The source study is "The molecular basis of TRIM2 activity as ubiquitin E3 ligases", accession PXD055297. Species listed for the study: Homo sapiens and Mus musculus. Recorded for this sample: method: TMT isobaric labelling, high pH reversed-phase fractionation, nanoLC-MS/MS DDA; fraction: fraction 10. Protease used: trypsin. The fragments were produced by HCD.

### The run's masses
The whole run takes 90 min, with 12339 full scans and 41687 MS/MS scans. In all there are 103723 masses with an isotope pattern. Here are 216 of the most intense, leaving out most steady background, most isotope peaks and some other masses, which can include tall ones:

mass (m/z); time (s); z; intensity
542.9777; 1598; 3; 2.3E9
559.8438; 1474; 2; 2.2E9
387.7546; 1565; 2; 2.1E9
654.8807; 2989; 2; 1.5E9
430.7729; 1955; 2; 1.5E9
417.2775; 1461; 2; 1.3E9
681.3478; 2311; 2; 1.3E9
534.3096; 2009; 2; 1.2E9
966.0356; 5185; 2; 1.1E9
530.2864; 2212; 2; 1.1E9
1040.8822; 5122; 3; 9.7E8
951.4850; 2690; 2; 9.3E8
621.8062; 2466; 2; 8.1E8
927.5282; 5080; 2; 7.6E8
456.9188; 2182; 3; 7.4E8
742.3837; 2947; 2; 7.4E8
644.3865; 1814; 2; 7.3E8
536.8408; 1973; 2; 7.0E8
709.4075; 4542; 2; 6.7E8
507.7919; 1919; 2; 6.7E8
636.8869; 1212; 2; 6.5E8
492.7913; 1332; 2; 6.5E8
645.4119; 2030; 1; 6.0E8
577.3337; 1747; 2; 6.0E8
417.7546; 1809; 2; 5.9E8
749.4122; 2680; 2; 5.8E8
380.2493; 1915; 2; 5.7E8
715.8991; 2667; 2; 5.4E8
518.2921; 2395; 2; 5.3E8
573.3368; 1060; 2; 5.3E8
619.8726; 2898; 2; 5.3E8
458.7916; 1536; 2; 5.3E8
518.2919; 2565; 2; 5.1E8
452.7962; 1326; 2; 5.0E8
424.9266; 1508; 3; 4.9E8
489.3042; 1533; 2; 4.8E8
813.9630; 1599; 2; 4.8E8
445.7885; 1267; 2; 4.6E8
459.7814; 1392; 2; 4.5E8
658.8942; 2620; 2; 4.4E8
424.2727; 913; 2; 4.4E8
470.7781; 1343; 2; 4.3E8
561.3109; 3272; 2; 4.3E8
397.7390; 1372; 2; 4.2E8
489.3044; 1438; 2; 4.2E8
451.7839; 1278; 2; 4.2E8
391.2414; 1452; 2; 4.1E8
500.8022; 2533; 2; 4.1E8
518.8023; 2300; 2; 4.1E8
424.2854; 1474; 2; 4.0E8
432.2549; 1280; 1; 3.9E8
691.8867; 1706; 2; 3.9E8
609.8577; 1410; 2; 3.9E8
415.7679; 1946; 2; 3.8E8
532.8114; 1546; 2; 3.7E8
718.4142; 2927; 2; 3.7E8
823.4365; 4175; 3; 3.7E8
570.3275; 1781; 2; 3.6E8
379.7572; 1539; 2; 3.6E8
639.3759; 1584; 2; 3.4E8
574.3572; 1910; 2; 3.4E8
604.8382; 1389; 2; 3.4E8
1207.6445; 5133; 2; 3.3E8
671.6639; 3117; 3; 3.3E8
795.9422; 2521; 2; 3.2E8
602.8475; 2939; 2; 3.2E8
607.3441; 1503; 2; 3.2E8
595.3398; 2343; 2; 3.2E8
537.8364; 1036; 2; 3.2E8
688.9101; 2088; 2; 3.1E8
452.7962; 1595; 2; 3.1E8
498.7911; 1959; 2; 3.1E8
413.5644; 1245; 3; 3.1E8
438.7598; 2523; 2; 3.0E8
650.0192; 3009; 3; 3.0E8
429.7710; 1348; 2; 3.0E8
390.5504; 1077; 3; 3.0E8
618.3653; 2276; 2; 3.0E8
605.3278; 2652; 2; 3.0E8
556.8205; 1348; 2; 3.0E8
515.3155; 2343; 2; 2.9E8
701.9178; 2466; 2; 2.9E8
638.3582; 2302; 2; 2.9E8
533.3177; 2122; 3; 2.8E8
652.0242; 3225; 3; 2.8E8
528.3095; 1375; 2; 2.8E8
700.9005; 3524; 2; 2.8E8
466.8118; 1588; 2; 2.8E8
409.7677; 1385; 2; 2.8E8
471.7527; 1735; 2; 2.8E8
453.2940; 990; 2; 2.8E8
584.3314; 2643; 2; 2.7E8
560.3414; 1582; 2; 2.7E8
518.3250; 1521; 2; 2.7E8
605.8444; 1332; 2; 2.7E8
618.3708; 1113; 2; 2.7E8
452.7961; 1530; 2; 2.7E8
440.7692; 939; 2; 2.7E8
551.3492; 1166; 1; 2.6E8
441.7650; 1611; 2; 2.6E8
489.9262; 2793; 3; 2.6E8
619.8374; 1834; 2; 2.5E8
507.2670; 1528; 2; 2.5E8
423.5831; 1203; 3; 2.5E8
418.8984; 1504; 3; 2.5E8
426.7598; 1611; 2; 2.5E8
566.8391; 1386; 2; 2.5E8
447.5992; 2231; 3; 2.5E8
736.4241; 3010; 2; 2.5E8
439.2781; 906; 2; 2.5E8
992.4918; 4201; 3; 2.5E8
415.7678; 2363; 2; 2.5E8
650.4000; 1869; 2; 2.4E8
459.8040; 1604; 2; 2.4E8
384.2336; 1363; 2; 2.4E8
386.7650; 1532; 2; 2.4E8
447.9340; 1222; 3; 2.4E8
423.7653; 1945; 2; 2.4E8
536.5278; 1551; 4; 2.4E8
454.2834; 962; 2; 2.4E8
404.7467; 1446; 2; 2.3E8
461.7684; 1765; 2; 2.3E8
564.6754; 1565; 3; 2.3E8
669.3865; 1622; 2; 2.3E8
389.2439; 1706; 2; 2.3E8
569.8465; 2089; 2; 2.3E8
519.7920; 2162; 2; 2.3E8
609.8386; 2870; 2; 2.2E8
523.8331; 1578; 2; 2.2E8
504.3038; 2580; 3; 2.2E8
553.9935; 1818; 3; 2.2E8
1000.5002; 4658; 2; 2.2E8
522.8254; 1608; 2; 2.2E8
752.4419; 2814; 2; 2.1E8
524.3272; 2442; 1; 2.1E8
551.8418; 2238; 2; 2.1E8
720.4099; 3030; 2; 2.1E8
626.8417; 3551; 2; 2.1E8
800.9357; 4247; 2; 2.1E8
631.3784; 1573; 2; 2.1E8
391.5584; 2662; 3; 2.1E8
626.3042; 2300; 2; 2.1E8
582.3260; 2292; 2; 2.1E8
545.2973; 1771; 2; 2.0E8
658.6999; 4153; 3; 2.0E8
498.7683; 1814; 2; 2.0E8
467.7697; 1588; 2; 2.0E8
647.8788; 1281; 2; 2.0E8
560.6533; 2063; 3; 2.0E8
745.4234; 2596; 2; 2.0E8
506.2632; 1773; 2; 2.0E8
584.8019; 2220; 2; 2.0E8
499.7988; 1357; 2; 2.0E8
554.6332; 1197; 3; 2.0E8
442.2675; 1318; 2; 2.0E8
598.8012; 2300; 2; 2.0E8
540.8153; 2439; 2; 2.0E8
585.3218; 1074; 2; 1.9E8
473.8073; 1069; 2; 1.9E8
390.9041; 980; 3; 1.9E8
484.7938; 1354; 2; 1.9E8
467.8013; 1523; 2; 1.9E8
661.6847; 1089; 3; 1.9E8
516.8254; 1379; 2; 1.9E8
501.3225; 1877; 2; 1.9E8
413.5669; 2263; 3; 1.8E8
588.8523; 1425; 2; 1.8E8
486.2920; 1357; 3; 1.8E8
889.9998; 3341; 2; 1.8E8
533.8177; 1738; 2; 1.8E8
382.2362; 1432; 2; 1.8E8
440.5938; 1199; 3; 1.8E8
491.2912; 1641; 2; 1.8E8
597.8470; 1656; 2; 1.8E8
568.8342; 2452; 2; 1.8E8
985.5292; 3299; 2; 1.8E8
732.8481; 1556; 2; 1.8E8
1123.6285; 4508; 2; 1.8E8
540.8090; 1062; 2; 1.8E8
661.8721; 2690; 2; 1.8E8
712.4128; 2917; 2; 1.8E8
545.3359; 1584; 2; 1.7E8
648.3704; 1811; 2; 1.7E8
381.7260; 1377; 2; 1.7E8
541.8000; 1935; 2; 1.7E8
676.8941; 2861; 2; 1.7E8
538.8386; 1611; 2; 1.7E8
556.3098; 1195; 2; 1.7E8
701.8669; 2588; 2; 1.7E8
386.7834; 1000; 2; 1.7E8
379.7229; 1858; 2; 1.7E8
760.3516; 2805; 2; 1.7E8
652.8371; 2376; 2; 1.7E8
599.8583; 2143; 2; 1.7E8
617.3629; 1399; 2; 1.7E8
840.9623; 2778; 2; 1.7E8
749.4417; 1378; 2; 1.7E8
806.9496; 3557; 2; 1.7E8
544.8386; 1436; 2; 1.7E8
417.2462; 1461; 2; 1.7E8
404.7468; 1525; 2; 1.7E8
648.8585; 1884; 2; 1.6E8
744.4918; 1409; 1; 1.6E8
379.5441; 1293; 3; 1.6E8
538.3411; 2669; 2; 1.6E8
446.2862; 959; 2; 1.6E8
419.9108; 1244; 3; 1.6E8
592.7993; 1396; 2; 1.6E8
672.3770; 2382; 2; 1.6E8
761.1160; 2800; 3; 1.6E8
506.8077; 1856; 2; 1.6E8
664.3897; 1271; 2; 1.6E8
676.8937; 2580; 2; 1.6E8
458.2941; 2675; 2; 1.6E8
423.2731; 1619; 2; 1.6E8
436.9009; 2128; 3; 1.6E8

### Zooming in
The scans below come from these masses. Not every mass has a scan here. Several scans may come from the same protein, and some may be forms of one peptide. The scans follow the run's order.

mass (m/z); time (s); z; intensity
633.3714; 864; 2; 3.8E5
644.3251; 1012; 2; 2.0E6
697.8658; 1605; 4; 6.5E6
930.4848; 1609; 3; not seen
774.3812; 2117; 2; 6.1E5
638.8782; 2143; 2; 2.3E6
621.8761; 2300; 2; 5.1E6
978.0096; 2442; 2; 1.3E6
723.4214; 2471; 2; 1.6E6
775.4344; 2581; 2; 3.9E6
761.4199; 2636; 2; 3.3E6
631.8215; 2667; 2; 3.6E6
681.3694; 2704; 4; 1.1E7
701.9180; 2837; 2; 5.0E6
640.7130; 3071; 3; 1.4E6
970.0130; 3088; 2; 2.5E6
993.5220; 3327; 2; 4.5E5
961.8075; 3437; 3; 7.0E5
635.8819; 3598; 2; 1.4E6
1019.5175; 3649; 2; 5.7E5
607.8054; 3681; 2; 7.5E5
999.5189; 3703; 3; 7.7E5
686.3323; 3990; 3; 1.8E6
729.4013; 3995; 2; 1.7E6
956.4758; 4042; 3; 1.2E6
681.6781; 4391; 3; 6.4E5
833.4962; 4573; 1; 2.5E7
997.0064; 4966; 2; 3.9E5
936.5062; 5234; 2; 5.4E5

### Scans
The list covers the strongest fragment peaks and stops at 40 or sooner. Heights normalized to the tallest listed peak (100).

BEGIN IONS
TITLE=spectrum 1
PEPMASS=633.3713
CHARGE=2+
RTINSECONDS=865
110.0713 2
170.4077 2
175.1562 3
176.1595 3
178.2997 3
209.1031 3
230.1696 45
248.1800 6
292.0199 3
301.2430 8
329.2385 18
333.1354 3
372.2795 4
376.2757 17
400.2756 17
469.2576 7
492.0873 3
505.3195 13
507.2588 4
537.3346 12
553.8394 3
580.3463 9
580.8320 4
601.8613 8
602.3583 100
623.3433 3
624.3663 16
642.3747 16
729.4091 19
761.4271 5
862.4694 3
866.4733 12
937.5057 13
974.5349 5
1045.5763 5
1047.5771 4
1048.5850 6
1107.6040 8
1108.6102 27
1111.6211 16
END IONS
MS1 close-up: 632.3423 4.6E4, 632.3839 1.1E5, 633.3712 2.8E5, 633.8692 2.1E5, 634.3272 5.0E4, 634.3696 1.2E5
Marked peaks:
| m/z | ion |
|---|---|
| 110.0713 | imm(H) |
| 230.1696 | cleaved tag |
| 301.2430 | a1 |
| 329.2385 | b1 |
| 372.2795 | a2 |
| 376.2757 | y1 |
| 400.2756 | b2 |
| 469.2576 | y6++ |
| 505.3195 | y2 |
| 537.3346 | b3 |
| 624.3663 | b4 |
| 642.3747 | y3 |
| 729.4091 | y4 |
| 761.4271 | b5 |
| 866.4733 | y5 |
| 937.5057 | y6 |
Matches:
1. [+229.1629]-VAHSHEK[+229.1629], probability 99%
Protein: Elongin-A (Eloa, Q8CB77)

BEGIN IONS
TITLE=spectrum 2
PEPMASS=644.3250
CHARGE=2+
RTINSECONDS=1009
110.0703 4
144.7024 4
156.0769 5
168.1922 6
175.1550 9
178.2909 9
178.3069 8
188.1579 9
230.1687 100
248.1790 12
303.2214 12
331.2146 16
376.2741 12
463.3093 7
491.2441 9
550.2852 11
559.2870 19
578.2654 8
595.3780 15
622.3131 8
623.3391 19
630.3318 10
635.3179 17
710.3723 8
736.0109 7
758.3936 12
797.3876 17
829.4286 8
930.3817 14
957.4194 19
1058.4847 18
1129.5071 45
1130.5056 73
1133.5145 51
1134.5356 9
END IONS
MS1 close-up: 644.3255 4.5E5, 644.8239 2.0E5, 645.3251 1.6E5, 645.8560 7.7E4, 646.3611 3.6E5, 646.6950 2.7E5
Marked peaks:
| m/z | ion |
|---|---|
| 230.1687 | cleaved tag |
| 303.2214 | a1 |
| 331.2146 | b1 |
| 376.2741 | y1 |
| 463.3093 | y2 |
| 491.2441 | b2 |
| 550.2852 | a3 |
| 578.2654 | b3 |
| 623.3391 | y3 |
| 635.3179 | precursor-H2O++ |
| 710.3723 | y4 |
| 797.3876 | y5 |
| 957.4194 | y6 |
Matches:
1. [+229.1629]-TC[+57.0215]SSC[+57.0215]SK[+229.1629], probability 99%
Protein: Zinc finger MYM-type protein 4 (Zmym4, A2A791)

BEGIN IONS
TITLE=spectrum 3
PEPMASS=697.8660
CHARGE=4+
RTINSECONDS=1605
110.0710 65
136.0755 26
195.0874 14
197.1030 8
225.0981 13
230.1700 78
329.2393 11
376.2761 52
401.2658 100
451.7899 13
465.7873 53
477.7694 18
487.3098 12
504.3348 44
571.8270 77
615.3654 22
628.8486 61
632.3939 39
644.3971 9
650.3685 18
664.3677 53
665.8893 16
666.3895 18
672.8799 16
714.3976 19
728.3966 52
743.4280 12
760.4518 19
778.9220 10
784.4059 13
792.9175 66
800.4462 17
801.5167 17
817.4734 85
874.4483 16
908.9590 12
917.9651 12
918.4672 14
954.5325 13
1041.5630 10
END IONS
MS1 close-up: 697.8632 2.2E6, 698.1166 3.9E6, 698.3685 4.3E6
Marked peaks:
| m/z | ion |
|---|---|
| 110.0710 | imm(H) |
| 136.0755 | imm(Y) |
| 195.0874 | internal HG |
| 197.1030 | internal SH-CO |
| 225.0981 | internal SH |
| 230.1700 | cleaved tag |
| 329.2393 | b1 |
| 376.2761 | y1 |
| 401.2658 | b3++ |
| 465.7873 | b4++ |
| 477.7694 | y6++ |
| 487.3098 | y2-NH3 |
| 504.3348 | y2 |
| 571.8270 | b6++ |
| 615.3654 | y3-NH3 |
| 628.8486 | b7++ |
| 632.3939 | y3 |
| 664.3677 | b8++ |
| 728.3966 | b9++ |
| 743.4280 | y4-NH3 |
| 760.4518 | y4 |
| 784.4059 | b10-NH3++ |
| 792.9175 | b10++ |
| 800.4462 | y5-NH3 |
| 801.5167 | b3 |
| 817.4734 | y5 |
| 874.4483 | b11++ |
| 908.9590 | b12-H2O++ |
| 917.9651 | b12++ |
| 918.4672 | b12++ M+1 |
| 954.5325 | y6 |
| 1041.5630 | y7 |
Matches:
1. [+229.1629]-VK[+229.1629]DEPDNAQEYSHGQQQK[+229.1629], probability 99%
Protein: Zinc finger MYM-type protein 4 (Zmym4, A2A791)

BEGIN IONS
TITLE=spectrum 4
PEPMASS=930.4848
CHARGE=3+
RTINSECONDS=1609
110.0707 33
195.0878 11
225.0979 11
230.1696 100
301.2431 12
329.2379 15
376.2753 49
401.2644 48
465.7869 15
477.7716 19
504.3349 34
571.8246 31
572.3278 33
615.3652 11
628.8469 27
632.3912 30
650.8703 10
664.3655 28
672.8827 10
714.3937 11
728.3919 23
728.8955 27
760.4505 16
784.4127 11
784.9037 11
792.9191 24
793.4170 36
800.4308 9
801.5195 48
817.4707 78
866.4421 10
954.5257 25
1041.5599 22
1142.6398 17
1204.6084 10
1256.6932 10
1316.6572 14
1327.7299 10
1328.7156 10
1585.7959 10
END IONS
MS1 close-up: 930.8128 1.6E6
Marked peaks:
| m/z | ion |
|---|---|
| 110.0707 | imm(H) |
| 195.0878 | internal HG |
| 225.0979 | internal SH |
| 230.1696 | cleaved tag |
| 301.2431 | a1 |
| 329.2379 | b1 |
| 376.2753 | y1 |
| 401.2644 | b3++ |
| 465.7869 | b4++ |
| 477.7716 | y6++ |
| 504.3349 | y2 |
| 571.8246 | b6++ |
| 572.3278 | b6++ M+1 |
| 615.3652 | y3-NH3 |
| 628.8469 | b7++ |
| 632.3912 | y3 |
| 664.3655 | b8++ |
| 728.3919 | b9++ |
| 728.8955 | b9++ M+1 |
| 760.4505 | y4 |
| 784.4127 | b10-NH3++ |
| 792.9191 | b10++ |
| 793.4170 | b10++ M+1 |
| 801.5195 | b3 |
| 817.4707 | y5 |
| 954.5257 | y6 |
| 1041.5599 | y7 |
| 1142.6398 | b6 |
| 1204.6084 | y8 |
| 1256.6932 | b7 |
| 1316.6572 | y9-NH3 |
| 1327.7299 | b8 |
Matches:
1. [+229.1629]-VK[+229.1629]DEPDNAQEYSHGQQQK[+229.1629] picked at isotope +1, probability 98%
Protein: Zinc finger MYM-type protein 4 (Zmym4, A2A791)

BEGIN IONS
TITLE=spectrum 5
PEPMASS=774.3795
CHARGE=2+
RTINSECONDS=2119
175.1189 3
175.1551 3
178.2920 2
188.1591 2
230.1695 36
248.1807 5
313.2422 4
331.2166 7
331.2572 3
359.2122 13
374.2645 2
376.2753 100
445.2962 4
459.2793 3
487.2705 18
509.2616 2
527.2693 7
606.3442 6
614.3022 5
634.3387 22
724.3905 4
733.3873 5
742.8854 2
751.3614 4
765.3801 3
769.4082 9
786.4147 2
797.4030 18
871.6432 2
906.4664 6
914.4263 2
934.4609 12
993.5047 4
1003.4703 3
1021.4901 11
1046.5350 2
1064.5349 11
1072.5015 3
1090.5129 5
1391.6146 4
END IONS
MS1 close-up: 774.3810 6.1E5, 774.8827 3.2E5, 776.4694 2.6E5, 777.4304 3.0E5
Marked peaks:
| m/z | ion |
|---|---|
| 230.1695 | cleaved tag |
| 331.2166 | a1 |
| 359.2122 | b1 |
| 376.2753 | y1 |
| 459.2793 | a2 |
| 487.2705 | b2 |
| 509.2616 | y2-H2O |
| 527.2693 | y2 |
| 606.3442 | a3 |
| 614.3022 | y3 |
| 634.3387 | b3 |
| 751.3614 | y4 |
| 765.3801 | precursor-H2O++ |
| 769.4082 | a4 |
| 797.4030 | b4 |
| 906.4664 | a5 |
| 914.4263 | y5 |
| 934.4609 | b5 |
| 993.5047 | a6 |
| 1021.4901 | b6 |
Matches:
1. [+229.1629]-EQFYHSC[+47.9847]K[+229.1629], probability 90%
Protein: CDK5 regulatory subunit-associated protein 3 (Cdk5rap3, Q99LM2)

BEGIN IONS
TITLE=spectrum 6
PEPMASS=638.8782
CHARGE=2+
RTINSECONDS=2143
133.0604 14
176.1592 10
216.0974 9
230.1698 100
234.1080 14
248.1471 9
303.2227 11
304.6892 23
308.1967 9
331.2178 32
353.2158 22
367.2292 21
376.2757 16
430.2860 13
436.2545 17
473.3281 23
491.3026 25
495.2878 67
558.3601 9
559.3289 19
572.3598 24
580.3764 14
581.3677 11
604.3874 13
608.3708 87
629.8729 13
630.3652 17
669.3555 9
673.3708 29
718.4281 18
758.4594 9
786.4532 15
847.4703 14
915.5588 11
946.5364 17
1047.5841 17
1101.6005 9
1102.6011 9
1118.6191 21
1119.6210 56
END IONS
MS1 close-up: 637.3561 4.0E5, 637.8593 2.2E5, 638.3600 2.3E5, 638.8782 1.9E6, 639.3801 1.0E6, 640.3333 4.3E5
Marked peaks:
| m/z | ion |
|---|---|
| 230.1698 | cleaved tag |
| 376.2757 | y1 |
| 430.2860 | b2 |
| 491.3026 | y2 |
| 559.3289 | b3 |
| 604.3874 | y3 |
| 629.8729 | precursor-H2O++ |
| 630.3652 | precursor-NH3++ |
| 673.3708 | b4 |
| 718.4281 | y4 |
| 758.4594 | a5 |
| 786.4532 | b5 |
| 847.4703 | y5 |
Matches:
1. [+229.1629]-VTENLDK[+229.1629], probability 25%
2. [+229.1629]-VTENDLK[+229.1629], probability 25%
3. [+229.1629]-ESLNVEK[+229.1629], probability 20%
4. [+229.1629]-TVENDLK[+229.1629], probability 10%
5. something else, probability 20%

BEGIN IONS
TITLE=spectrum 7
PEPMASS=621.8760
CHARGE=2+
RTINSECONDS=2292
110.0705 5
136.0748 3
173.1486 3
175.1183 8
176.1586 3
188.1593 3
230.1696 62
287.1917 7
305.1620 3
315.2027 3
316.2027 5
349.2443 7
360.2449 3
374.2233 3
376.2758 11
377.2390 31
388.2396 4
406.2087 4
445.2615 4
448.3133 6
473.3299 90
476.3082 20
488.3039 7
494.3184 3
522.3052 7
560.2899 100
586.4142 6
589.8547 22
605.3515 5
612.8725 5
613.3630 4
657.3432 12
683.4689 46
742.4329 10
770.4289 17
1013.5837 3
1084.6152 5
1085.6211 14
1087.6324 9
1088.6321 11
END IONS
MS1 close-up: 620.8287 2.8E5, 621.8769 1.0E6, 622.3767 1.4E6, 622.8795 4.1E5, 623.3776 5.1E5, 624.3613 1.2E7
Marked peaks:
| m/z | ion |
|---|---|
| 230.1696 | cleaved tag |
| 287.1917 | b1 |
| 360.2449 | a2 |
| 376.2758 | y1 |
| 388.2396 | b2 |
| 445.2615 | b3 |
| 473.3299 | y2 |
| 560.2899 | b4 |
| 586.4142 | y3 |
| 612.8725 | precursor-H2O++ |
| 613.3630 | precursor-NH3++ |
| 657.3432 | b5 |
| 683.4689 | y4 |
| 742.4329 | a6 |
| 770.4289 | b6 |
Matches:
1. [+229.1629]-GTGDPLPK[+229.1629], probability 99%
Protein: Elongin-A (Eloa, Q8CB77)

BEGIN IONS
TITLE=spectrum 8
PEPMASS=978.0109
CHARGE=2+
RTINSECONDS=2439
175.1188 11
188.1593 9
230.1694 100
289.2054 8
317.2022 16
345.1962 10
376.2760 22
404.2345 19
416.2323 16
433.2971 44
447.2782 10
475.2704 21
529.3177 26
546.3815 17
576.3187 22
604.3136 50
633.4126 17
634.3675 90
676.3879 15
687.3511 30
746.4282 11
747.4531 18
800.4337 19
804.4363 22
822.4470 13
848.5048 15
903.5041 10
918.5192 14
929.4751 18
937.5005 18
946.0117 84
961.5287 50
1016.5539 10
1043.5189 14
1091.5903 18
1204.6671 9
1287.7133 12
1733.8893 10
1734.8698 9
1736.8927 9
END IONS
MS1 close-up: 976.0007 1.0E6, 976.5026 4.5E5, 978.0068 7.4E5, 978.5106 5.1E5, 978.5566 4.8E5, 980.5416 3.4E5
Marked peaks:
| m/z | ion |
|---|---|
| 230.1694 | cleaved tag |
| 289.2054 | a1 |
| 317.2022 | b1 |
| 376.2760 | y1 |
| 404.2345 | b2 |
| 433.2971 | y2 |
| 447.2782 | a3 |
| 475.2704 | b3 |
| 546.3815 | y3 |
| 576.3187 | a4 |
| 604.3136 | b4 |
| 633.4126 | y4 |
| 687.3511 | b5-CH4SO |
| 747.4531 | y5 |
| 800.4337 | b6-CH4SO |
| 848.5048 | y6 |
| 929.4751 | b7-CH4SO |
| 946.0117 | precursor-CH4SO++ |
| 1043.5189 | b8-CH4SO |
| 1091.5903 | y8 |
| 1204.6671 | y9 |
| 1287.7133 | y10-CH4SO |
Matches:
1. [+229.1629]-SSAEM[+15.9949]IENTNSLGK[+229.1629], probability 99%
Protein: Zinc finger MYM-type protein 4 (Zmym4, A2A791)

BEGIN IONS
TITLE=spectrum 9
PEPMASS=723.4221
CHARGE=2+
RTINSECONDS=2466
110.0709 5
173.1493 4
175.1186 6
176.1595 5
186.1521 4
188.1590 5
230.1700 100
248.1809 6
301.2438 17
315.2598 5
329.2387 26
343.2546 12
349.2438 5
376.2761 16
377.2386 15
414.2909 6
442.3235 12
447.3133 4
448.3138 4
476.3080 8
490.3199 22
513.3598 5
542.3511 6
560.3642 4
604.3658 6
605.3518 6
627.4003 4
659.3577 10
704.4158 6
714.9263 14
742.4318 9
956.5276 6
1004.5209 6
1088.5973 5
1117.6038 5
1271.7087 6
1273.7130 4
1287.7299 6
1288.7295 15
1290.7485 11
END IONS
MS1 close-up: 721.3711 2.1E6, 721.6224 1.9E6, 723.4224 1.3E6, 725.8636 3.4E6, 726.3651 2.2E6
Marked peaks:
| m/z | ion |
|---|---|
| 230.1700 | cleaved tag |
| 301.2438 | a1 |
| 329.2387 | b1 |
| 376.2761 | y1 |
| 442.3235 | b2 |
| 490.3199 | y2 |
| 513.3598 | b3 |
| 605.3518 | y3 |
| 627.4003 | b4 |
| 704.4158 | y4 |
| 742.4318 | b5 |
| 956.5276 | b7 |
| 1004.5209 | y7 |
| 1117.6038 | y8 |
Matches:
1. [+229.1629]-VIANDVDNK[+229.1629], probability 99%
Protein: RNA cytosine C(5)-methyltransferase NSUN2 (Nsun2, Q1HFZ0)

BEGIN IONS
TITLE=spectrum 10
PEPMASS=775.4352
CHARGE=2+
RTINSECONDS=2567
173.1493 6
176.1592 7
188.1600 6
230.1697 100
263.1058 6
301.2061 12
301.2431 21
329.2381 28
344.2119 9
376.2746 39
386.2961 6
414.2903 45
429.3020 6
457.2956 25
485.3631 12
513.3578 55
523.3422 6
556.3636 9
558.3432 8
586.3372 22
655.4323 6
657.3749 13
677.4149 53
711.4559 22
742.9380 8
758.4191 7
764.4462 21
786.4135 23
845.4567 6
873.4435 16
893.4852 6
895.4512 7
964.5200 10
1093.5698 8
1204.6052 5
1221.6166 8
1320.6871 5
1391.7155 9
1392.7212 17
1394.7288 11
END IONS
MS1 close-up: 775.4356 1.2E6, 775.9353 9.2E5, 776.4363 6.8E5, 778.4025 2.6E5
Marked peaks:
| m/z | ion |
|---|---|
| 230.1697 | cleaved tag |
| 301.2431 | a1 |
| 329.2381 | b1 |
| 376.2746 | y1 |
| 429.3020 | a2 |
| 457.2956 | b2 |
| 523.3422 | y2 |
| 558.3432 | a3 |
| 586.3372 | b3 |
| 657.3749 | b4 |
| 677.4149 | y4 |
| 758.4191 | a5 |
| 764.4462 | y5 |
| 786.4135 | b5 |
| 845.4567 | a6 |
| 873.4435 | b6 |
| 893.4852 | y6 |
| 964.5200 | y7 |
| 1093.5698 | y8 |
| 1204.6052 | y9-NH3 |
| 1221.6166 | y9 |
Matches:
1. [+229.1629]-VQEAESPGFK[+229.1629], probability 99%
Protein: Sodium-dependent phosphate transporter 2 (Slc20a2, Q80UP8)

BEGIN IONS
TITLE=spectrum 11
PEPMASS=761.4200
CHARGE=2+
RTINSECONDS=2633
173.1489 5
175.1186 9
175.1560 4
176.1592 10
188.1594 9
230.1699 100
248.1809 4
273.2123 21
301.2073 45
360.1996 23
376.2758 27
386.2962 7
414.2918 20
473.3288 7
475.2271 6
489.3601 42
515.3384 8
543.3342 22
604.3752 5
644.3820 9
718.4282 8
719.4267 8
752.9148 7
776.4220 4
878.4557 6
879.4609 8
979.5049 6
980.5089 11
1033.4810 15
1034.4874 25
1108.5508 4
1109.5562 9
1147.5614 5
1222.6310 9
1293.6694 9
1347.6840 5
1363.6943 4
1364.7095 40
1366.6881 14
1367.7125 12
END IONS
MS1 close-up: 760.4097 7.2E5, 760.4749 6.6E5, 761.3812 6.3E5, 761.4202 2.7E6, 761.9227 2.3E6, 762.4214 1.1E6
Marked peaks:
| m/z | ion |
|---|---|
| 230.1699 | cleaved tag |
| 273.2123 | a1 |
| 301.2073 | b1 |
| 376.2758 | y1 |
| 386.2962 | a2 |
| 414.2918 | b2 |
| 489.3601 | y2 |
| 515.3384 | a3 |
| 543.3342 | b3 |
| 644.3820 | b4 |
| 718.4282 | y5 |
| 752.9148 | precursor-NH3++ |
| 878.4557 | y6 |
| 979.5049 | y7 |
| 1033.4810 | b8 |
| 1108.5508 | y8 |
Matches:
1. [+229.1629]-ALETC[+57.0215]GGDLK[+229.1629], probability 99%
Protein: Elongation factor Ts, mitochondrial (Tsfm, Q9CZR8)

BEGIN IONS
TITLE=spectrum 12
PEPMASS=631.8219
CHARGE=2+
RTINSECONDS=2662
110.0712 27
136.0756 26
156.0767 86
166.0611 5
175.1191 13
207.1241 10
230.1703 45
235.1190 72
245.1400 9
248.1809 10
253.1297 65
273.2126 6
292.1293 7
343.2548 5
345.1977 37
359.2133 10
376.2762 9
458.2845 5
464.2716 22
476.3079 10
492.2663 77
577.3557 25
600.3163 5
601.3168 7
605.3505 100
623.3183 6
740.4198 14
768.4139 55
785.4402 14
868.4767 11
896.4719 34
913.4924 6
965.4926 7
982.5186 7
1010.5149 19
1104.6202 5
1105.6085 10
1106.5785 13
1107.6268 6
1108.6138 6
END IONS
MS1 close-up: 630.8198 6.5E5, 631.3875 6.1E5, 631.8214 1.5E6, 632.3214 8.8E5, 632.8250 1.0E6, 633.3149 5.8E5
Marked peaks:
| m/z | ion |
|---|---|
| 110.0712 | imm(H) |
| 136.0756 | imm(Y) |
| 156.0767 | y1 |
| 230.1703 | cleaved tag |
| 235.1190 | y2-H2O |
| 253.1297 | y2 |
| 292.1293 | internal YQ |
| 345.1977 | b1 |
| 464.2716 | a2 |
| 492.2663 | b2 |
| 577.3557 | a3 |
| 605.3505 | b3 |
| 740.4198 | a4 |
| 768.4139 | b4 |
| 868.4767 | a5 |
| 896.4719 | b5 |
| 982.5186 | a6 |
| 1010.5149 | b6 |
Matches:
1. [+229.1629]-DFIYQNPH, probability 99%
Protein: Protein arginine N-methyltransferase 3 (Prmt3, Q922H1)

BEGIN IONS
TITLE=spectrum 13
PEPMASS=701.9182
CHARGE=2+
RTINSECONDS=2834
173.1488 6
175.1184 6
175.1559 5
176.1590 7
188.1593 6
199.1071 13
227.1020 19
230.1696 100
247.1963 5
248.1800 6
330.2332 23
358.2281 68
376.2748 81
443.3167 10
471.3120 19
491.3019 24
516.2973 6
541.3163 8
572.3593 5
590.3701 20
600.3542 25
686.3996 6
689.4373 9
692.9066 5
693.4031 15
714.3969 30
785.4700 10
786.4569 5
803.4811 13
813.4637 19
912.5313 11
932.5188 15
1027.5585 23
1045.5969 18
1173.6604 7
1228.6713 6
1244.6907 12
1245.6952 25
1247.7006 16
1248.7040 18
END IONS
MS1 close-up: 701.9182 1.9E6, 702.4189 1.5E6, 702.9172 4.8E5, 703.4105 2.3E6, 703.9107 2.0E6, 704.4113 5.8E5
Marked peaks:
| m/z | ion |
|---|---|
| 230.1696 | cleaved tag |
| 330.2332 | a1 |
| 358.2281 | b1 |
| 376.2748 | y1 |
| 443.3167 | a2 |
| 471.3120 | b2 |
| 491.3019 | y2 |
| 572.3593 | a3 |
| 590.3701 | y3 |
| 600.3542 | b3 |
| 686.3996 | a4 |
| 689.4373 | y4 |
| 692.9066 | precursor-H2O++ |
| 693.4031 | precursor-NH3++ |
| 714.3969 | b4 |
| 785.4700 | y5-H2O |
| 786.4569 | y5-NH3 |
| 803.4811 | y5 |
| 813.4637 | b5 |
| 912.5313 | b6 |
| 932.5188 | y6 |
| 1027.5585 | b7 |
| 1045.5969 | y7 |
Matches:
1. [+229.1629]-QIENVVDK[+229.1629], probability 99%
Protein: Large subunit GTPase 1 homolog (Lsg1, Q3UM18)

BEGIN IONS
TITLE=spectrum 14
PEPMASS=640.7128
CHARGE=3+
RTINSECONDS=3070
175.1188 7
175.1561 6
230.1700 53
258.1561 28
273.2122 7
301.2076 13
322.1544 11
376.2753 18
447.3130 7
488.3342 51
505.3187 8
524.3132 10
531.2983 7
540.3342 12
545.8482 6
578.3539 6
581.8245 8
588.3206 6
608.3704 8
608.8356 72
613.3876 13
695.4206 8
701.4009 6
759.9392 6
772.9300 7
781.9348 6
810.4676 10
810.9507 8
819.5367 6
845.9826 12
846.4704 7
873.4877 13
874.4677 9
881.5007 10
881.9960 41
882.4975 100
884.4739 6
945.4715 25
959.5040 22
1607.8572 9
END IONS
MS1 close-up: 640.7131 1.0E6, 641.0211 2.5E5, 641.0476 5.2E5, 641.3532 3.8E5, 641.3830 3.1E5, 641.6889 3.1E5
Marked peaks:
| m/z | ion |
|---|---|
| 230.1700 | cleaved tag |
| 273.2122 | a1 |
| 301.2076 | b1 |
| 376.2753 | y1 |
| 488.3342 | y4++ |
| 505.3187 | y2 |
| 531.2983 | b3 |
| 545.8482 | y5++ |
| 588.3206 | b4 |
| 695.4206 | y8++ |
| 701.4009 | b5 |
| 759.9392 | y9++ |
| 772.9300 | b10++ |
| 810.4676 | y10++ |
| 945.4715 | b7 |
Matches:
1. [+229.1629]-ATEGIEDIK[+229.1629]EK[+229.1629], probability 99%
Protein: Zinc finger MYM-type protein 4 (Zmym4, A2A791)

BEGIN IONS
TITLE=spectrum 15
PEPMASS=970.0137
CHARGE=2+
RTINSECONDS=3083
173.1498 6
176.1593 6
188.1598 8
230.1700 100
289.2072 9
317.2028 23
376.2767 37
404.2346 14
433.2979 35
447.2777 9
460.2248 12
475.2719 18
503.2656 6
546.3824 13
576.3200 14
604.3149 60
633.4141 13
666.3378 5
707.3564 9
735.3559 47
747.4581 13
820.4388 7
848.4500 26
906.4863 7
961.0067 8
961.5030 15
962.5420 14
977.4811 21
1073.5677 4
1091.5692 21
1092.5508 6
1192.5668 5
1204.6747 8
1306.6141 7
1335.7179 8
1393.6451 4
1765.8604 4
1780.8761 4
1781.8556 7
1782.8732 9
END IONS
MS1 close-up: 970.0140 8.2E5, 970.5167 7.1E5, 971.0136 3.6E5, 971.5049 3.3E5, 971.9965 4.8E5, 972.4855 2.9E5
Compared with scan 8, this peptide measures about 15.99 Da lighter. Recurring here: that scan's b3, b4, y1, y2, y3, y4, y5 and y9.
Marked peaks:
| m/z | ion |
|---|---|
| 230.1700 | cleaved tag |
| 289.2072 | a1 |
| 317.2028 | b1 |
| 376.2767 | y1 |
| 404.2346 | b2 |
| 433.2979 | y2 |
| 447.2777 | a3 |
| 475.2719 | b3 |
| 546.3824 | y3 |
| 576.3200 | a4 |
| 604.3149 | b4 |
| 633.4141 | y4 |
| 707.3564 | a5 |
| 735.3559 | b5 |
| 747.4581 | y5 |
| 961.0067 | precursor-H2O++ |
| 961.5030 | precursor-NH3++ |
| 962.5420 | y7 |
| 977.4811 | b7 |
| 1192.5668 | b9 |
| 1204.6747 | y9 |
| 1306.6141 | b10 |
| 1335.7179 | y10 |
| 1393.6451 | b11 |
Matches:
1. [+229.1629]-SSAEMIENTNSLGK[+229.1629], probability 99%
Protein: Zinc finger MYM-type protein 4 (Zmym4, A2A791)

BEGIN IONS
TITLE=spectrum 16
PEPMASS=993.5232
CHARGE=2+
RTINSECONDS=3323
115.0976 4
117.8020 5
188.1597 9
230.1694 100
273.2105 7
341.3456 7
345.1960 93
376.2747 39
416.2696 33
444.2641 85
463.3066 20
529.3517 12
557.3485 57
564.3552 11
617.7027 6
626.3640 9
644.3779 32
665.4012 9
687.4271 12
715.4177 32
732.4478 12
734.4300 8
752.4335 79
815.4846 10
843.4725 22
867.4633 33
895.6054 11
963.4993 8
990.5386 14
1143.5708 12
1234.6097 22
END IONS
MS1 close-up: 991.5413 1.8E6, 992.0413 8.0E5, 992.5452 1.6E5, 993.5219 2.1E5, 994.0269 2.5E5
Marked peaks:
| m/z | ion |
|---|---|
| 230.1694 | cleaved tag |
| 345.1960 | b1 |
| 376.2747 | y1 |
| 416.2696 | a2 |
| 444.2641 | b2 |
| 463.3066 | y2 |
| 529.3517 | a3 |
| 557.3485 | b3 |
| 564.3552 | y3 |
| 626.3640 | b4-H2O |
| 644.3779 | b4 |
| 665.4012 | y4 |
| 687.4271 | a5 |
| 715.4177 | b5 |
| 734.4300 | y5-H2O |
| 752.4335 | y5 |
| 815.4846 | a6 |
| 843.4725 | b6 |
| 867.4633 | y6 |
| 990.5386 | b7 |
| 1143.5708 | y8 |
| 1234.6097 | b9 |
Matches:
1. [+229.1629]-DVISAQFEN[+0.9840]STTSK[+229.1629], probability 99%
Protein: Zinc finger MYM-type protein 4 (Zmym4, A2A791)

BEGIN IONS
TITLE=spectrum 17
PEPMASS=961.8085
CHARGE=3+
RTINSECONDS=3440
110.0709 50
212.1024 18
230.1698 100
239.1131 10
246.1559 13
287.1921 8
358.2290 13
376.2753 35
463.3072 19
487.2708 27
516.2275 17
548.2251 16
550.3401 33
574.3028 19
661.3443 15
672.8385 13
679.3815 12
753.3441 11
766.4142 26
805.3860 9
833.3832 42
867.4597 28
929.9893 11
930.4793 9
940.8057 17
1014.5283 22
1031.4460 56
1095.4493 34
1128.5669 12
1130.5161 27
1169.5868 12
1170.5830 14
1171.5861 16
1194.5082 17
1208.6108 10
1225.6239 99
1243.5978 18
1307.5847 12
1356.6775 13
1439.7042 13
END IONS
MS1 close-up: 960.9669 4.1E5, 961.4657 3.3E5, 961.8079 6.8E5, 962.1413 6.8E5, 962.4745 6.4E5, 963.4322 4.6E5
Marked peaks:
| m/z | ion |
|---|---|
| 110.0709 | imm(H) |
| 212.1024 | internal PN |
| 230.1698 | cleaved tag |
| 239.1131 | internal TH |
| 287.1921 | b1 |
| 358.2290 | b2 |
| 376.2753 | y1 |
| 463.3072 | y2 |
| 487.2708 | b3 |
| 550.3401 | y3 |
| 574.3028 | b4 |
| 672.8385 | y10-H2O++ |
| 679.3815 | y4 |
| 766.4142 | y5 |
| 805.3860 | a7 |
| 833.3832 | b7 |
| 867.4597 | y6 |
| 1014.5283 | y7 |
| 1031.4460 | b9-CH4SO |
| 1095.4493 | b9 |
| 1128.5669 | y8 |
| 1130.5161 | b10-CH4SO |
| 1194.5082 | b10 |
| 1225.6239 | y9 |
| 1243.5978 | b11-CH4SO |
| 1356.6775 | b12-CH4SO |
Matches:
1. [+229.1629]-GAESSGDM[+15.9949]DVLLTHPNFTSESSK[+229.1629], probability 99%
Protein: DNA polymerase beta (Polb, Q8K409)

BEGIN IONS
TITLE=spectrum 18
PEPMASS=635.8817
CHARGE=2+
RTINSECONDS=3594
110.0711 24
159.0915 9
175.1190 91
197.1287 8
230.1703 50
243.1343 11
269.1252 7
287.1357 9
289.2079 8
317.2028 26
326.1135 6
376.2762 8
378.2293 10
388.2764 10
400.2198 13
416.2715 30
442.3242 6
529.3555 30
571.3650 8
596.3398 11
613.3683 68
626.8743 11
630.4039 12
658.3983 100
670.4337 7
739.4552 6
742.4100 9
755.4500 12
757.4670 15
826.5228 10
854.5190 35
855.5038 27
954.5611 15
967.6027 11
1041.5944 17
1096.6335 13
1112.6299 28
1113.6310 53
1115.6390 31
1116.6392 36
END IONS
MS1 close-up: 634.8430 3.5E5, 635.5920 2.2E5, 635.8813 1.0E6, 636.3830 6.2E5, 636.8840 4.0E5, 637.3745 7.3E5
Marked peaks:
| m/z | ion |
|---|---|
| 175.1190 | y1 |
| 197.1287 | internal PV |
| 230.1703 | cleaved tag |
| 243.1343 | internal LE |
| 287.1357 | y2-NH3 |
| 289.2079 | a1 |
| 317.2028 | b1 |
| 388.2764 | a2 |
| 400.2198 | y3-NH3 |
| 416.2715 | b2 |
| 529.3555 | b3 |
| 596.3398 | y5-NH3 |
| 613.3683 | y5 |
| 626.8743 | precursor-H2O++ |
| 630.4039 | a4 |
| 658.3983 | b4 |
| 742.4100 | y6 |
| 755.4500 | b5 |
| 826.5228 | a6 |
| 854.5190 | b6 |
| 954.5611 | y8 |
| 967.6027 | b7 |
Matches:
1. [+229.1629]-SVLEPVLER, probability 99%
Protein: Elongin-A (Eloa, Q8CB77)

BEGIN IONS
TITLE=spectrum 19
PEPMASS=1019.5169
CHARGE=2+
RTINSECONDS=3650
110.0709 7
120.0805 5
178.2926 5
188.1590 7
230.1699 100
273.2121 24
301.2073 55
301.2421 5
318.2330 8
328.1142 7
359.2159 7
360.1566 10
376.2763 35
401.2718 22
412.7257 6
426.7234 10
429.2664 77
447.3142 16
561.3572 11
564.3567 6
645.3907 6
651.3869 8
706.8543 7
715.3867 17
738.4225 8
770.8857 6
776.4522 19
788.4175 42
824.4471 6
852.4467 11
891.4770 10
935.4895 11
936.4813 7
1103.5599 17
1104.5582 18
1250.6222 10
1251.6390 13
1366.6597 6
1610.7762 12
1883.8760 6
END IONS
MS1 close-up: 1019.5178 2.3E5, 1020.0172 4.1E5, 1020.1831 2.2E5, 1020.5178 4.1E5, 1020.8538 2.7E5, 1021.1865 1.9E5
Marked peaks:
| m/z | ion |
|---|---|
| 120.0805 | imm(F) |
| 230.1699 | cleaved tag |
| 273.2121 | a1 |
| 301.2073 | b1 |
| 328.1142 | internal PDD |
| 360.1566 | internal PFD |
| 376.2763 | y1 |
| 401.2718 | a2 |
| 429.2664 | b2 |
| 447.3142 | y2 |
| 561.3572 | y3 |
| 776.4522 | y5 |
| 788.4175 | b5 |
| 891.4770 | y6 |
| 935.4895 | b6 |
| 1103.5599 | y8 |
| 1104.5582 | y8 M+1 |
| 1250.6222 | y9 |
Matches:
1. [+229.1629]-AQPFDFPDDSQNAK[+229.1629], probability 99%
Protein: Gap junction alpha-1 protein (Gja1, P23242)

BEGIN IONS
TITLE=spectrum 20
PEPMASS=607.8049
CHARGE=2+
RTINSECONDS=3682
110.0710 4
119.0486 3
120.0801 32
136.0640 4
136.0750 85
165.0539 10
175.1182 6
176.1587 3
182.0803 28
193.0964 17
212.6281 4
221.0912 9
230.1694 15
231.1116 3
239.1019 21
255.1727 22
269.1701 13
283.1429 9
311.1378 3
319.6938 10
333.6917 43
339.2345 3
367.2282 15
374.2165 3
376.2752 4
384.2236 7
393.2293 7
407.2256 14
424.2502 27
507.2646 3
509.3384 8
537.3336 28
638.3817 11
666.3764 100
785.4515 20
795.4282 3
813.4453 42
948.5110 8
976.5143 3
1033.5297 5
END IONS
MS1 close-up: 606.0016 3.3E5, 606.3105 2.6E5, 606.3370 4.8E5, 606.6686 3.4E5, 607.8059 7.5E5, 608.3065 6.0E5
Marked peaks:
| m/z | ion |
|---|---|
| 110.0710 | imm(H) |
| 120.0801 | imm(F) |
| 136.0750 | imm(Y) |
| 182.0803 | y1 |
| 221.0912 | y2-H2O |
| 230.1694 | cleaved tag |
| 239.1019 | y2 |
| 283.1429 | internal FY-CO |
| 311.1378 | internal FY |
| 333.6917 | b4++ |
| 339.2345 | a1 |
| 367.2282 | b1 |
| 407.2256 | b5++ |
| 424.2502 | b2 |
| 509.3384 | a3 |
| 537.3336 | b3 |
| 638.3817 | a4 |
| 666.3764 | b4 |
| 785.4515 | a5 |
| 795.4282 | b5-H2O |
| 813.4453 | b5 |
| 948.5110 | a6 |
| 976.5143 | b6 |
| 1033.5297 | b7 |
Matches:
1. [+229.1629]-HGLEFYGY, probability 99%
Protein: Protein arginine N-methyltransferase 3 (Prmt3, Q922H1)

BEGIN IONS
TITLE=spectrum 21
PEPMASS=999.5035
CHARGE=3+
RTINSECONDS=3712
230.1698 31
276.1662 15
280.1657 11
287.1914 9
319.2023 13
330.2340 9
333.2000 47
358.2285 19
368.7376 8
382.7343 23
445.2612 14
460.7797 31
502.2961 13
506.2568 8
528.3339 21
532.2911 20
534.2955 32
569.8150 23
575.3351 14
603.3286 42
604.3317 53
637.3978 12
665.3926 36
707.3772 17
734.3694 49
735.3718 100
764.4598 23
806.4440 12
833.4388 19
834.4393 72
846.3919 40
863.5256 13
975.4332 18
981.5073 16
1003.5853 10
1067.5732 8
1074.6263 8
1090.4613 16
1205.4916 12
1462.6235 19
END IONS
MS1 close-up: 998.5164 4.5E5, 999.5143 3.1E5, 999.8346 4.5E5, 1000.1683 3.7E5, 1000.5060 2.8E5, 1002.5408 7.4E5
Marked peaks:
| m/z | ion |
|---|---|
| 230.1698 | cleaved tag |
| 276.1662 | y2 |
| 333.2000 | b4++ |
| 382.7343 | b5++ |
| 460.7797 | b7++ |
| 506.2568 | y4 |
| 528.3339 | b3 |
| 534.2955 | b8++ |
| 569.8150 | b9++ |
| 637.3978 | a4 |
| 665.3926 | b4 |
| 764.4598 | b5 |
| 846.3919 | y8 |
| 863.5256 | b6 |
| 975.4332 | y9 |
| 1003.5853 | b8-CH4SO |
| 1074.6263 | b9-CH4SO |
| 1090.4613 | y10 |
| 1205.4916 | y11 |
| 1462.6235 | y14 |
Matches:
1. [+229.1629]-LGQHVVGM[+15.9949]APLSVGSLDDEPGGETETR, probability 90%
Protein: Elongation factor Ts, mitochondrial (Tsfm, Q9CZR8)

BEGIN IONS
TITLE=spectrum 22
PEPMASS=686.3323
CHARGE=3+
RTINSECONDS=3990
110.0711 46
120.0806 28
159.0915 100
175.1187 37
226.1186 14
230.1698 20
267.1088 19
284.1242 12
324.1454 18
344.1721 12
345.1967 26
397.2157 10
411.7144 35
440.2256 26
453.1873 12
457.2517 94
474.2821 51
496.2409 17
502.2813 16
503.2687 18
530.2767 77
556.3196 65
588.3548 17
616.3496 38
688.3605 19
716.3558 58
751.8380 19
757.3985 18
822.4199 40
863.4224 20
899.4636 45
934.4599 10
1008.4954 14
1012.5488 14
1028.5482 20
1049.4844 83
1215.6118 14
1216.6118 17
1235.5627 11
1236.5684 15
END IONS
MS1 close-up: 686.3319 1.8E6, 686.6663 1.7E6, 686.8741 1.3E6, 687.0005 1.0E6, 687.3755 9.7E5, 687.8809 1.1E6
Marked peaks:
| m/z | ion |
|---|---|
| 110.0711 | imm(H) |
| 120.0806 | imm(F) |
| 159.0915 | imm(W) |
| 175.1187 | y1 |
| 226.1186 | internal PQ |
| 230.1698 | cleaved tag |
| 267.1088 | internal HE |
| 324.1454 | internal WH |
| 345.1967 | b1 |
| 411.7144 | y7++ |
| 440.2256 | y4-NH3 |
| 453.1873 | internal WHE |
| 457.2517 | y4 |
| 496.2409 | y8-NH3++ |
| 502.2813 | a3 |
| 530.2767 | b3 |
| 556.3196 | y5 |
| 688.3605 | a4 |
| 716.3558 | b4 |
| 822.4199 | y7 |
| 863.4224 | b5 |
| 934.4599 | b6 |
| 1008.4954 | y8 |
| 1049.4844 | b7 |
| 1235.5627 | b8 |
| 1236.5684 | b8 M+1 |
Matches:
1. [+229.1629]-DGQWFADWHEVPQGR, probability 99%
Protein: RNA cytosine C(5)-methyltransferase NSUN2 (Nsun2, Q1HFZ0)
Probable co-eluting peptide: [+229.1629]-DTGIPADIWR (2+, m/z 686.87): y3 474.2821, b3 503.2687, b4 616.3496, y6 757.3985, b7 899.4636, b8 1012.5488, y9 1028.5482

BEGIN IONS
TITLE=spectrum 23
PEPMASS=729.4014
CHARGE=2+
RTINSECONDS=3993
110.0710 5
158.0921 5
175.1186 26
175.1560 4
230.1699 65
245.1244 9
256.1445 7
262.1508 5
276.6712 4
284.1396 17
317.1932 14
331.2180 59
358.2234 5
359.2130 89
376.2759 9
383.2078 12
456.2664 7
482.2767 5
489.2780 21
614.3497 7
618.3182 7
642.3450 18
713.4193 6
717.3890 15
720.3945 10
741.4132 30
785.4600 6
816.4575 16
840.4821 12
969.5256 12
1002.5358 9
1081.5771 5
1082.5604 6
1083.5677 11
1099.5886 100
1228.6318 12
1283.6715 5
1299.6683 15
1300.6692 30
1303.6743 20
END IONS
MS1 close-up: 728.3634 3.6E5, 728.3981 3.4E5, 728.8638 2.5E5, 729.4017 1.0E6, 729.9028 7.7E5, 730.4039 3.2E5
Marked peaks:
| m/z | ion |
|---|---|
| 158.0921 | y1-NH3 |
| 175.1186 | y1 |
| 230.1699 | cleaved tag |
| 245.1244 | y2-NH3 |
| 256.1445 | internal PW-CO |
| 262.1508 | y2 |
| 284.1396 | internal PW |
| 331.2180 | a1 |
| 359.2130 | b1 |
| 383.2078 | internal PWV |
| 456.2664 | b2 |
| 482.2767 | internal PWVV |
| 489.2780 | y4 |
| 614.3497 | a3 |
| 618.3182 | y5 |
| 642.3450 | b3 |
| 713.4193 | a4 |
| 717.3890 | y6 |
| 720.3945 | precursor-H2O++ |
| 741.4132 | b4 |
| 816.4575 | y7 |
| 840.4821 | b5 |
| 969.5256 | b6 |
| 1002.5358 | y8 |
| 1081.5771 | y9-H2O |
| 1082.5604 | y9-NH3 |
| 1083.5677 | b7 |
| 1099.5886 | y9 |
Matches:
1. [+229.1629]-EPWVVENLSR, probability 99%
Protein: Zinc finger protein 334 (Zfp334, A2A4U6)

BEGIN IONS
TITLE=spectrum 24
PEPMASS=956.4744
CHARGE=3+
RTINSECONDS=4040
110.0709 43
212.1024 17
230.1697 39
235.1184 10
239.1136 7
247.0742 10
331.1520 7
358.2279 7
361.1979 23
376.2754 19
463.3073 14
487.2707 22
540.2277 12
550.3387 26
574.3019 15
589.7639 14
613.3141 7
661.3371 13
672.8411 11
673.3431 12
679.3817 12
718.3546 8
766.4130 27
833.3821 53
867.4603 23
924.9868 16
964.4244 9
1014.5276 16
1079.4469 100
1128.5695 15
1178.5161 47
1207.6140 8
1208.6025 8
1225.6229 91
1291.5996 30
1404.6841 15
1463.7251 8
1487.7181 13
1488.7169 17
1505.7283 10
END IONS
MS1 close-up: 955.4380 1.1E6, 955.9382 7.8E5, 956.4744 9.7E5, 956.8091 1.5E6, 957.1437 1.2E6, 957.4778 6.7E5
Compared with scan 17, this peptide measures about 16.00 Da lighter. The peaks in common include that scan's y2, y3, y4, y5, y6, y7, y8 and y9. Shifted by that mass: scan 17's b9 to 1079.4469, b10 to 1178.5161.
Marked peaks:
| m/z | ion |
|---|---|
| 110.0709 | imm(H) |
| 212.1024 | internal PN |
| 230.1697 | cleaved tag |
| 235.1184 | internal HP |
| 239.1136 | internal TH |
| 247.0742 | internal DM |
| 358.2279 | b2 |
| 376.2754 | y1 |
| 463.3073 | y2 |
| 487.2707 | b3 |
| 550.3387 | y3 |
| 574.3019 | b4 |
| 613.3141 | y9++ |
| 661.3371 | b5 |
| 672.8411 | y10-H2O++ |
| 673.3431 | y10-H2O++ M+1 |
| 679.3817 | y4 |
| 718.3546 | b6 |
| 766.4130 | y5 |
| 833.3821 | b7 |
| 867.4603 | y6 |
| 964.4244 | b8 |
| 1014.5276 | y7 |
| 1079.4469 | b9 |
| 1128.5695 | y8 |
| 1178.5161 | b10 |
| 1207.6140 | y9-H2O |
| 1208.6025 | y9-NH3 |
| 1225.6229 | y9 |
| 1291.5996 | b11 |
| 1404.6841 | b12 |
| 1463.7251 | y11 |
| 1487.7181 | b13-H2O |
| 1488.7169 | b13-H2O M+1 |
| 1505.7283 | b13 |
Matches:
1. [+229.1629]-GAESSGDMDVLLTHPNFTSESSK[+229.1629], probability 99%
Protein: DNA polymerase beta (Polb, Q8K409)

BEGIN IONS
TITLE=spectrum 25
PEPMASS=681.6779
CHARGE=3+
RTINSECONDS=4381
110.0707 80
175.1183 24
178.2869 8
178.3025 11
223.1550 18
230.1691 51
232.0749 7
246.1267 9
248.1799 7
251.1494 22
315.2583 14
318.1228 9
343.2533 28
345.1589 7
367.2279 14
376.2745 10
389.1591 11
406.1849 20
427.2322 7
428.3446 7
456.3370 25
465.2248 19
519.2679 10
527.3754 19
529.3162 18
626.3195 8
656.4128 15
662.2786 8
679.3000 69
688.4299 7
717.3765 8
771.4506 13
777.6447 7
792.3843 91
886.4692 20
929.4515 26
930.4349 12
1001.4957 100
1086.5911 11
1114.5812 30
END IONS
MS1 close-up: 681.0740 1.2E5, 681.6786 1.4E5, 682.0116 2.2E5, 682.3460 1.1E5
Marked peaks:
| m/z | ion |
|---|---|
| 110.0707 | imm(H) |
| 175.1183 | y1 |
| 223.1550 | internal LH-CO |
| 230.1691 | cleaved tag |
| 232.0749 | internal AC[+57.0215] |
| 251.1494 | internal LH |
| 315.2583 | a1 |
| 318.1228 | y2-NH3 |
| 343.2533 | b1 |
| 345.1589 | internal C[+57.0215]LA |
| 389.1591 | y3-NH3 |
| 406.1849 | y3 |
| 428.3446 | a2 |
| 456.3370 | b2 |
| 465.2248 | y7++ |
| 519.2679 | y4 |
| 527.3754 | b3 |
| 626.3195 | b9++ |
| 656.4128 | b4 |
| 662.2786 | y5-NH3 |
| 679.3000 | y5 |
| 771.4506 | b5 |
| 792.3843 | y6 |
| 886.4692 | b6 |
| 1001.4957 | b7 |
| 1086.5911 | a8 |
| 1114.5812 | b8 |
Matches:
1. [+229.1629]-LLAEDDDLHLC[+57.0215]LAC[+57.0215]R, probability 99%
Protein: 3-keto-steroid reductase/17-beta-hydroxysteroid dehydrogenase 7 (Hsd17b7, O88736)

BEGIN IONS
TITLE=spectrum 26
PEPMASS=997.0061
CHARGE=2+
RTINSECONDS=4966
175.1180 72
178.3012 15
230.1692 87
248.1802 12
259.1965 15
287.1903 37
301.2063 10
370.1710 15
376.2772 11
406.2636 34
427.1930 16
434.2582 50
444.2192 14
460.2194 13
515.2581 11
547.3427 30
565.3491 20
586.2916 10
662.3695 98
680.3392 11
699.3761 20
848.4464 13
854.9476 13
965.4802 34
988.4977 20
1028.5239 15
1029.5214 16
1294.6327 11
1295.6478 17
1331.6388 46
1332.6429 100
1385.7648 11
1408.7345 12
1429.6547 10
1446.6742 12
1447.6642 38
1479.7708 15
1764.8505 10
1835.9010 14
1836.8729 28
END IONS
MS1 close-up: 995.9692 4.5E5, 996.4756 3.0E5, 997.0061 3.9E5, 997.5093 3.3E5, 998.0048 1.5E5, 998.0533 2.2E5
Marked peaks:
| m/z | ion |
|---|---|
| 175.1180 | y1 |
| 230.1692 | cleaved tag |
| 259.1965 | a1 |
| 287.1903 | b1 |
| 370.1710 | y3-NH3 |
| 406.2636 | a2 |
| 427.1930 | y4-NH3 |
| 434.2582 | b2 |
| 444.2192 | y4 |
| 515.2581 | y5 |
| 547.3427 | b3 |
| 586.2916 | y6 |
| 662.3695 | b4 |
| 699.3761 | y7 |
| 965.4802 | b7 |
| 988.4977 | precursor-NH3++ |
| 1028.5239 | y10 |
| 1029.5214 | y10 M+1 |
| 1294.6327 | b10 |
| 1331.6388 | y13 |
| 1446.6742 | y14 |
Matches:
1. [+229.1629]-GFLN[+0.9840]SSELSELAAGPDR, probability 99%
Protein: Elongation factor Ts, mitochondrial (Tsfm, Q9CZR8)

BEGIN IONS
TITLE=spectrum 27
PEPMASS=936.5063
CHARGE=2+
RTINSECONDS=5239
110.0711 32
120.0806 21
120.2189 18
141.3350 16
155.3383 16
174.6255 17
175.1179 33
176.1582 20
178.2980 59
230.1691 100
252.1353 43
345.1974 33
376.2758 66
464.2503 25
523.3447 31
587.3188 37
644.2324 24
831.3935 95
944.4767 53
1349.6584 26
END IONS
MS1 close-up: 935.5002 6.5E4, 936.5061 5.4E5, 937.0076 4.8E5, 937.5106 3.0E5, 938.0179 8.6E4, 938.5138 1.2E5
Marked peaks:
| m/z | ion |
|---|---|
| 120.0806 | imm(F) |
| 230.1691 | cleaved tag |
| 345.1974 | b1 |
| 376.2758 | y1 |
| 523.3447 | y2 |
| 587.3188 | b3 |
| 831.3935 | b5 |
| 944.4767 | b6 |
| 1349.6584 | b9 |
Matches:
1. [+229.1629]-DLEEDLYELFK[+229.1629], probability 90%
Protein: Phosphatidylinositol 4-kinase type 2-alpha (Pi4k2a, Q2TBE6)

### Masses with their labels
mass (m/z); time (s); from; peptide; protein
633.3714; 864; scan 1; [+229.1629]-VAHSHEK[+229.1629]; Eloa
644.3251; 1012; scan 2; [+229.1629]-TC[+57.0215]SSC[+57.0215]SK[+229.1629]; Zmym4
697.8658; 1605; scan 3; [+229.1629]-VK[+229.1629]DEPDNAQEYSHGQQQK[+229.1629]; Zmym4
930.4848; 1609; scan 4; [+229.1629]-VK[+229.1629]DEPDNAQEYSHGQQQK[+229.1629] picked at isotope +1; Zmym4
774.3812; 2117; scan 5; [+229.1629]-EQFYHSC[+47.9847]K[+229.1629]; Cdk5rap3
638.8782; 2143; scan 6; [+229.1629]-VTENLDK[+229.1629] (only a guess); -
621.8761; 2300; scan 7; [+229.1629]-GTGDPLPK[+229.1629]; Eloa
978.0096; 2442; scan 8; [+229.1629]-SSAEM[+15.9949]IENTNSLGK[+229.1629]; Zmym4
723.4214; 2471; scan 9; [+229.1629]-VIANDVDNK[+229.1629]; Nsun2
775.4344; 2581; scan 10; [+229.1629]-VQEAESPGFK[+229.1629]; Slc20a2
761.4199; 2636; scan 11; [+229.1629]-ALETC[+57.0215]GGDLK[+229.1629]; Tsfm
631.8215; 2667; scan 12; [+229.1629]-DFIYQNPH; Prmt3
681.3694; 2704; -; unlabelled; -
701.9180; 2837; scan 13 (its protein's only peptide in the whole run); [+229.1629]-QIENVVDK[+229.1629]; Lsg1 (rests on one peptide)
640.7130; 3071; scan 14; [+229.1629]-ATEGIEDIK[+229.1629]EK[+229.1629]; Zmym4
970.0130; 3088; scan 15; [+229.1629]-SSAEMIENTNSLGK[+229.1629]; Zmym4
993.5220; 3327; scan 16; [+229.1629]-DVISAQFEN[+0.9840]STTSK[+229.1629]; Zmym4
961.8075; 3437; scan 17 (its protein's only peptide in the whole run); [+229.1629]-GAESSGDM[+15.9949]DVLLTHPNFTSESSK[+229.1629]; Polb (rests on one peptide)
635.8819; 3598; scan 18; [+229.1629]-SVLEPVLER; Eloa
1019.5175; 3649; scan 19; [+229.1629]-AQPFDFPDDSQNAK[+229.1629]; Gja1
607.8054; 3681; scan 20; [+229.1629]-HGLEFYGY; Prmt3
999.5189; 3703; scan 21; [+229.1629]-LGQHVVGM[+15.9949]APLSVGSLDDEPGGETETR; Tsfm
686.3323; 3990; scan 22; [+229.1629]-DGQWFADWHEVPQGR; Nsun2
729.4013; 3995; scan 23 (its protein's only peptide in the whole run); [+229.1629]-EPWVVENLSR; Zfp334 (rests on one peptide)
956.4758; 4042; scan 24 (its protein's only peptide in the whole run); [+229.1629]-GAESSGDMDVLLTHPNFTSESSK[+229.1629]; Polb (rests on one peptide)
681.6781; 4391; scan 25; [+229.1629]-LLAEDDDLHLC[+57.0215]LAC[+57.0215]R; Hsd17b7
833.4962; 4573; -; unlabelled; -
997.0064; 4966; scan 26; [+229.1629]-GFLN[+0.9840]SSELSELAAGPDR; Tsfm
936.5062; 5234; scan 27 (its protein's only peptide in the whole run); [+229.1629]-DLEEDLYELFK[+229.1629]; Pi4k2a (rests on one peptide)

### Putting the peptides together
- Scans 1, 7 and 18: 3 peptides of Elongin-A (Eloa, Q8CB77). These scans cover residues 145-151, 348-355 and 574-582 of its 773 residues.
- Scans 2, 3, 4, 8, 14, 15 and 16: 5 peptides of Zinc finger MYM-type protein 4 (Zmym4, A2A791). These scans cover residues 272-289, 388-394, 401-414, 539-552 and 1027-1037 of its 1549 residues.
- Scans 9 and 22: 2 peptides of RNA cytosine C(5)-methyltransferase NSUN2 (Nsun2, Q1HFZ0). These scans cover residues 211-219 and 370-384 of its 757 residues.
- Scans 11, 21 and 26: 3 peptides of Elongation factor Ts, mitochondrial (Tsfm, Q9CZR8). These scans cover residues 66-75, 161-177 and 255-281 of its 324 residues.
- Scans 12 and 20: 2 peptides of Protein arginine N-methyltransferase 3 (Prmt3, Q922H1). These scans cover residues 80-87 and 242-249 of its 528 residues.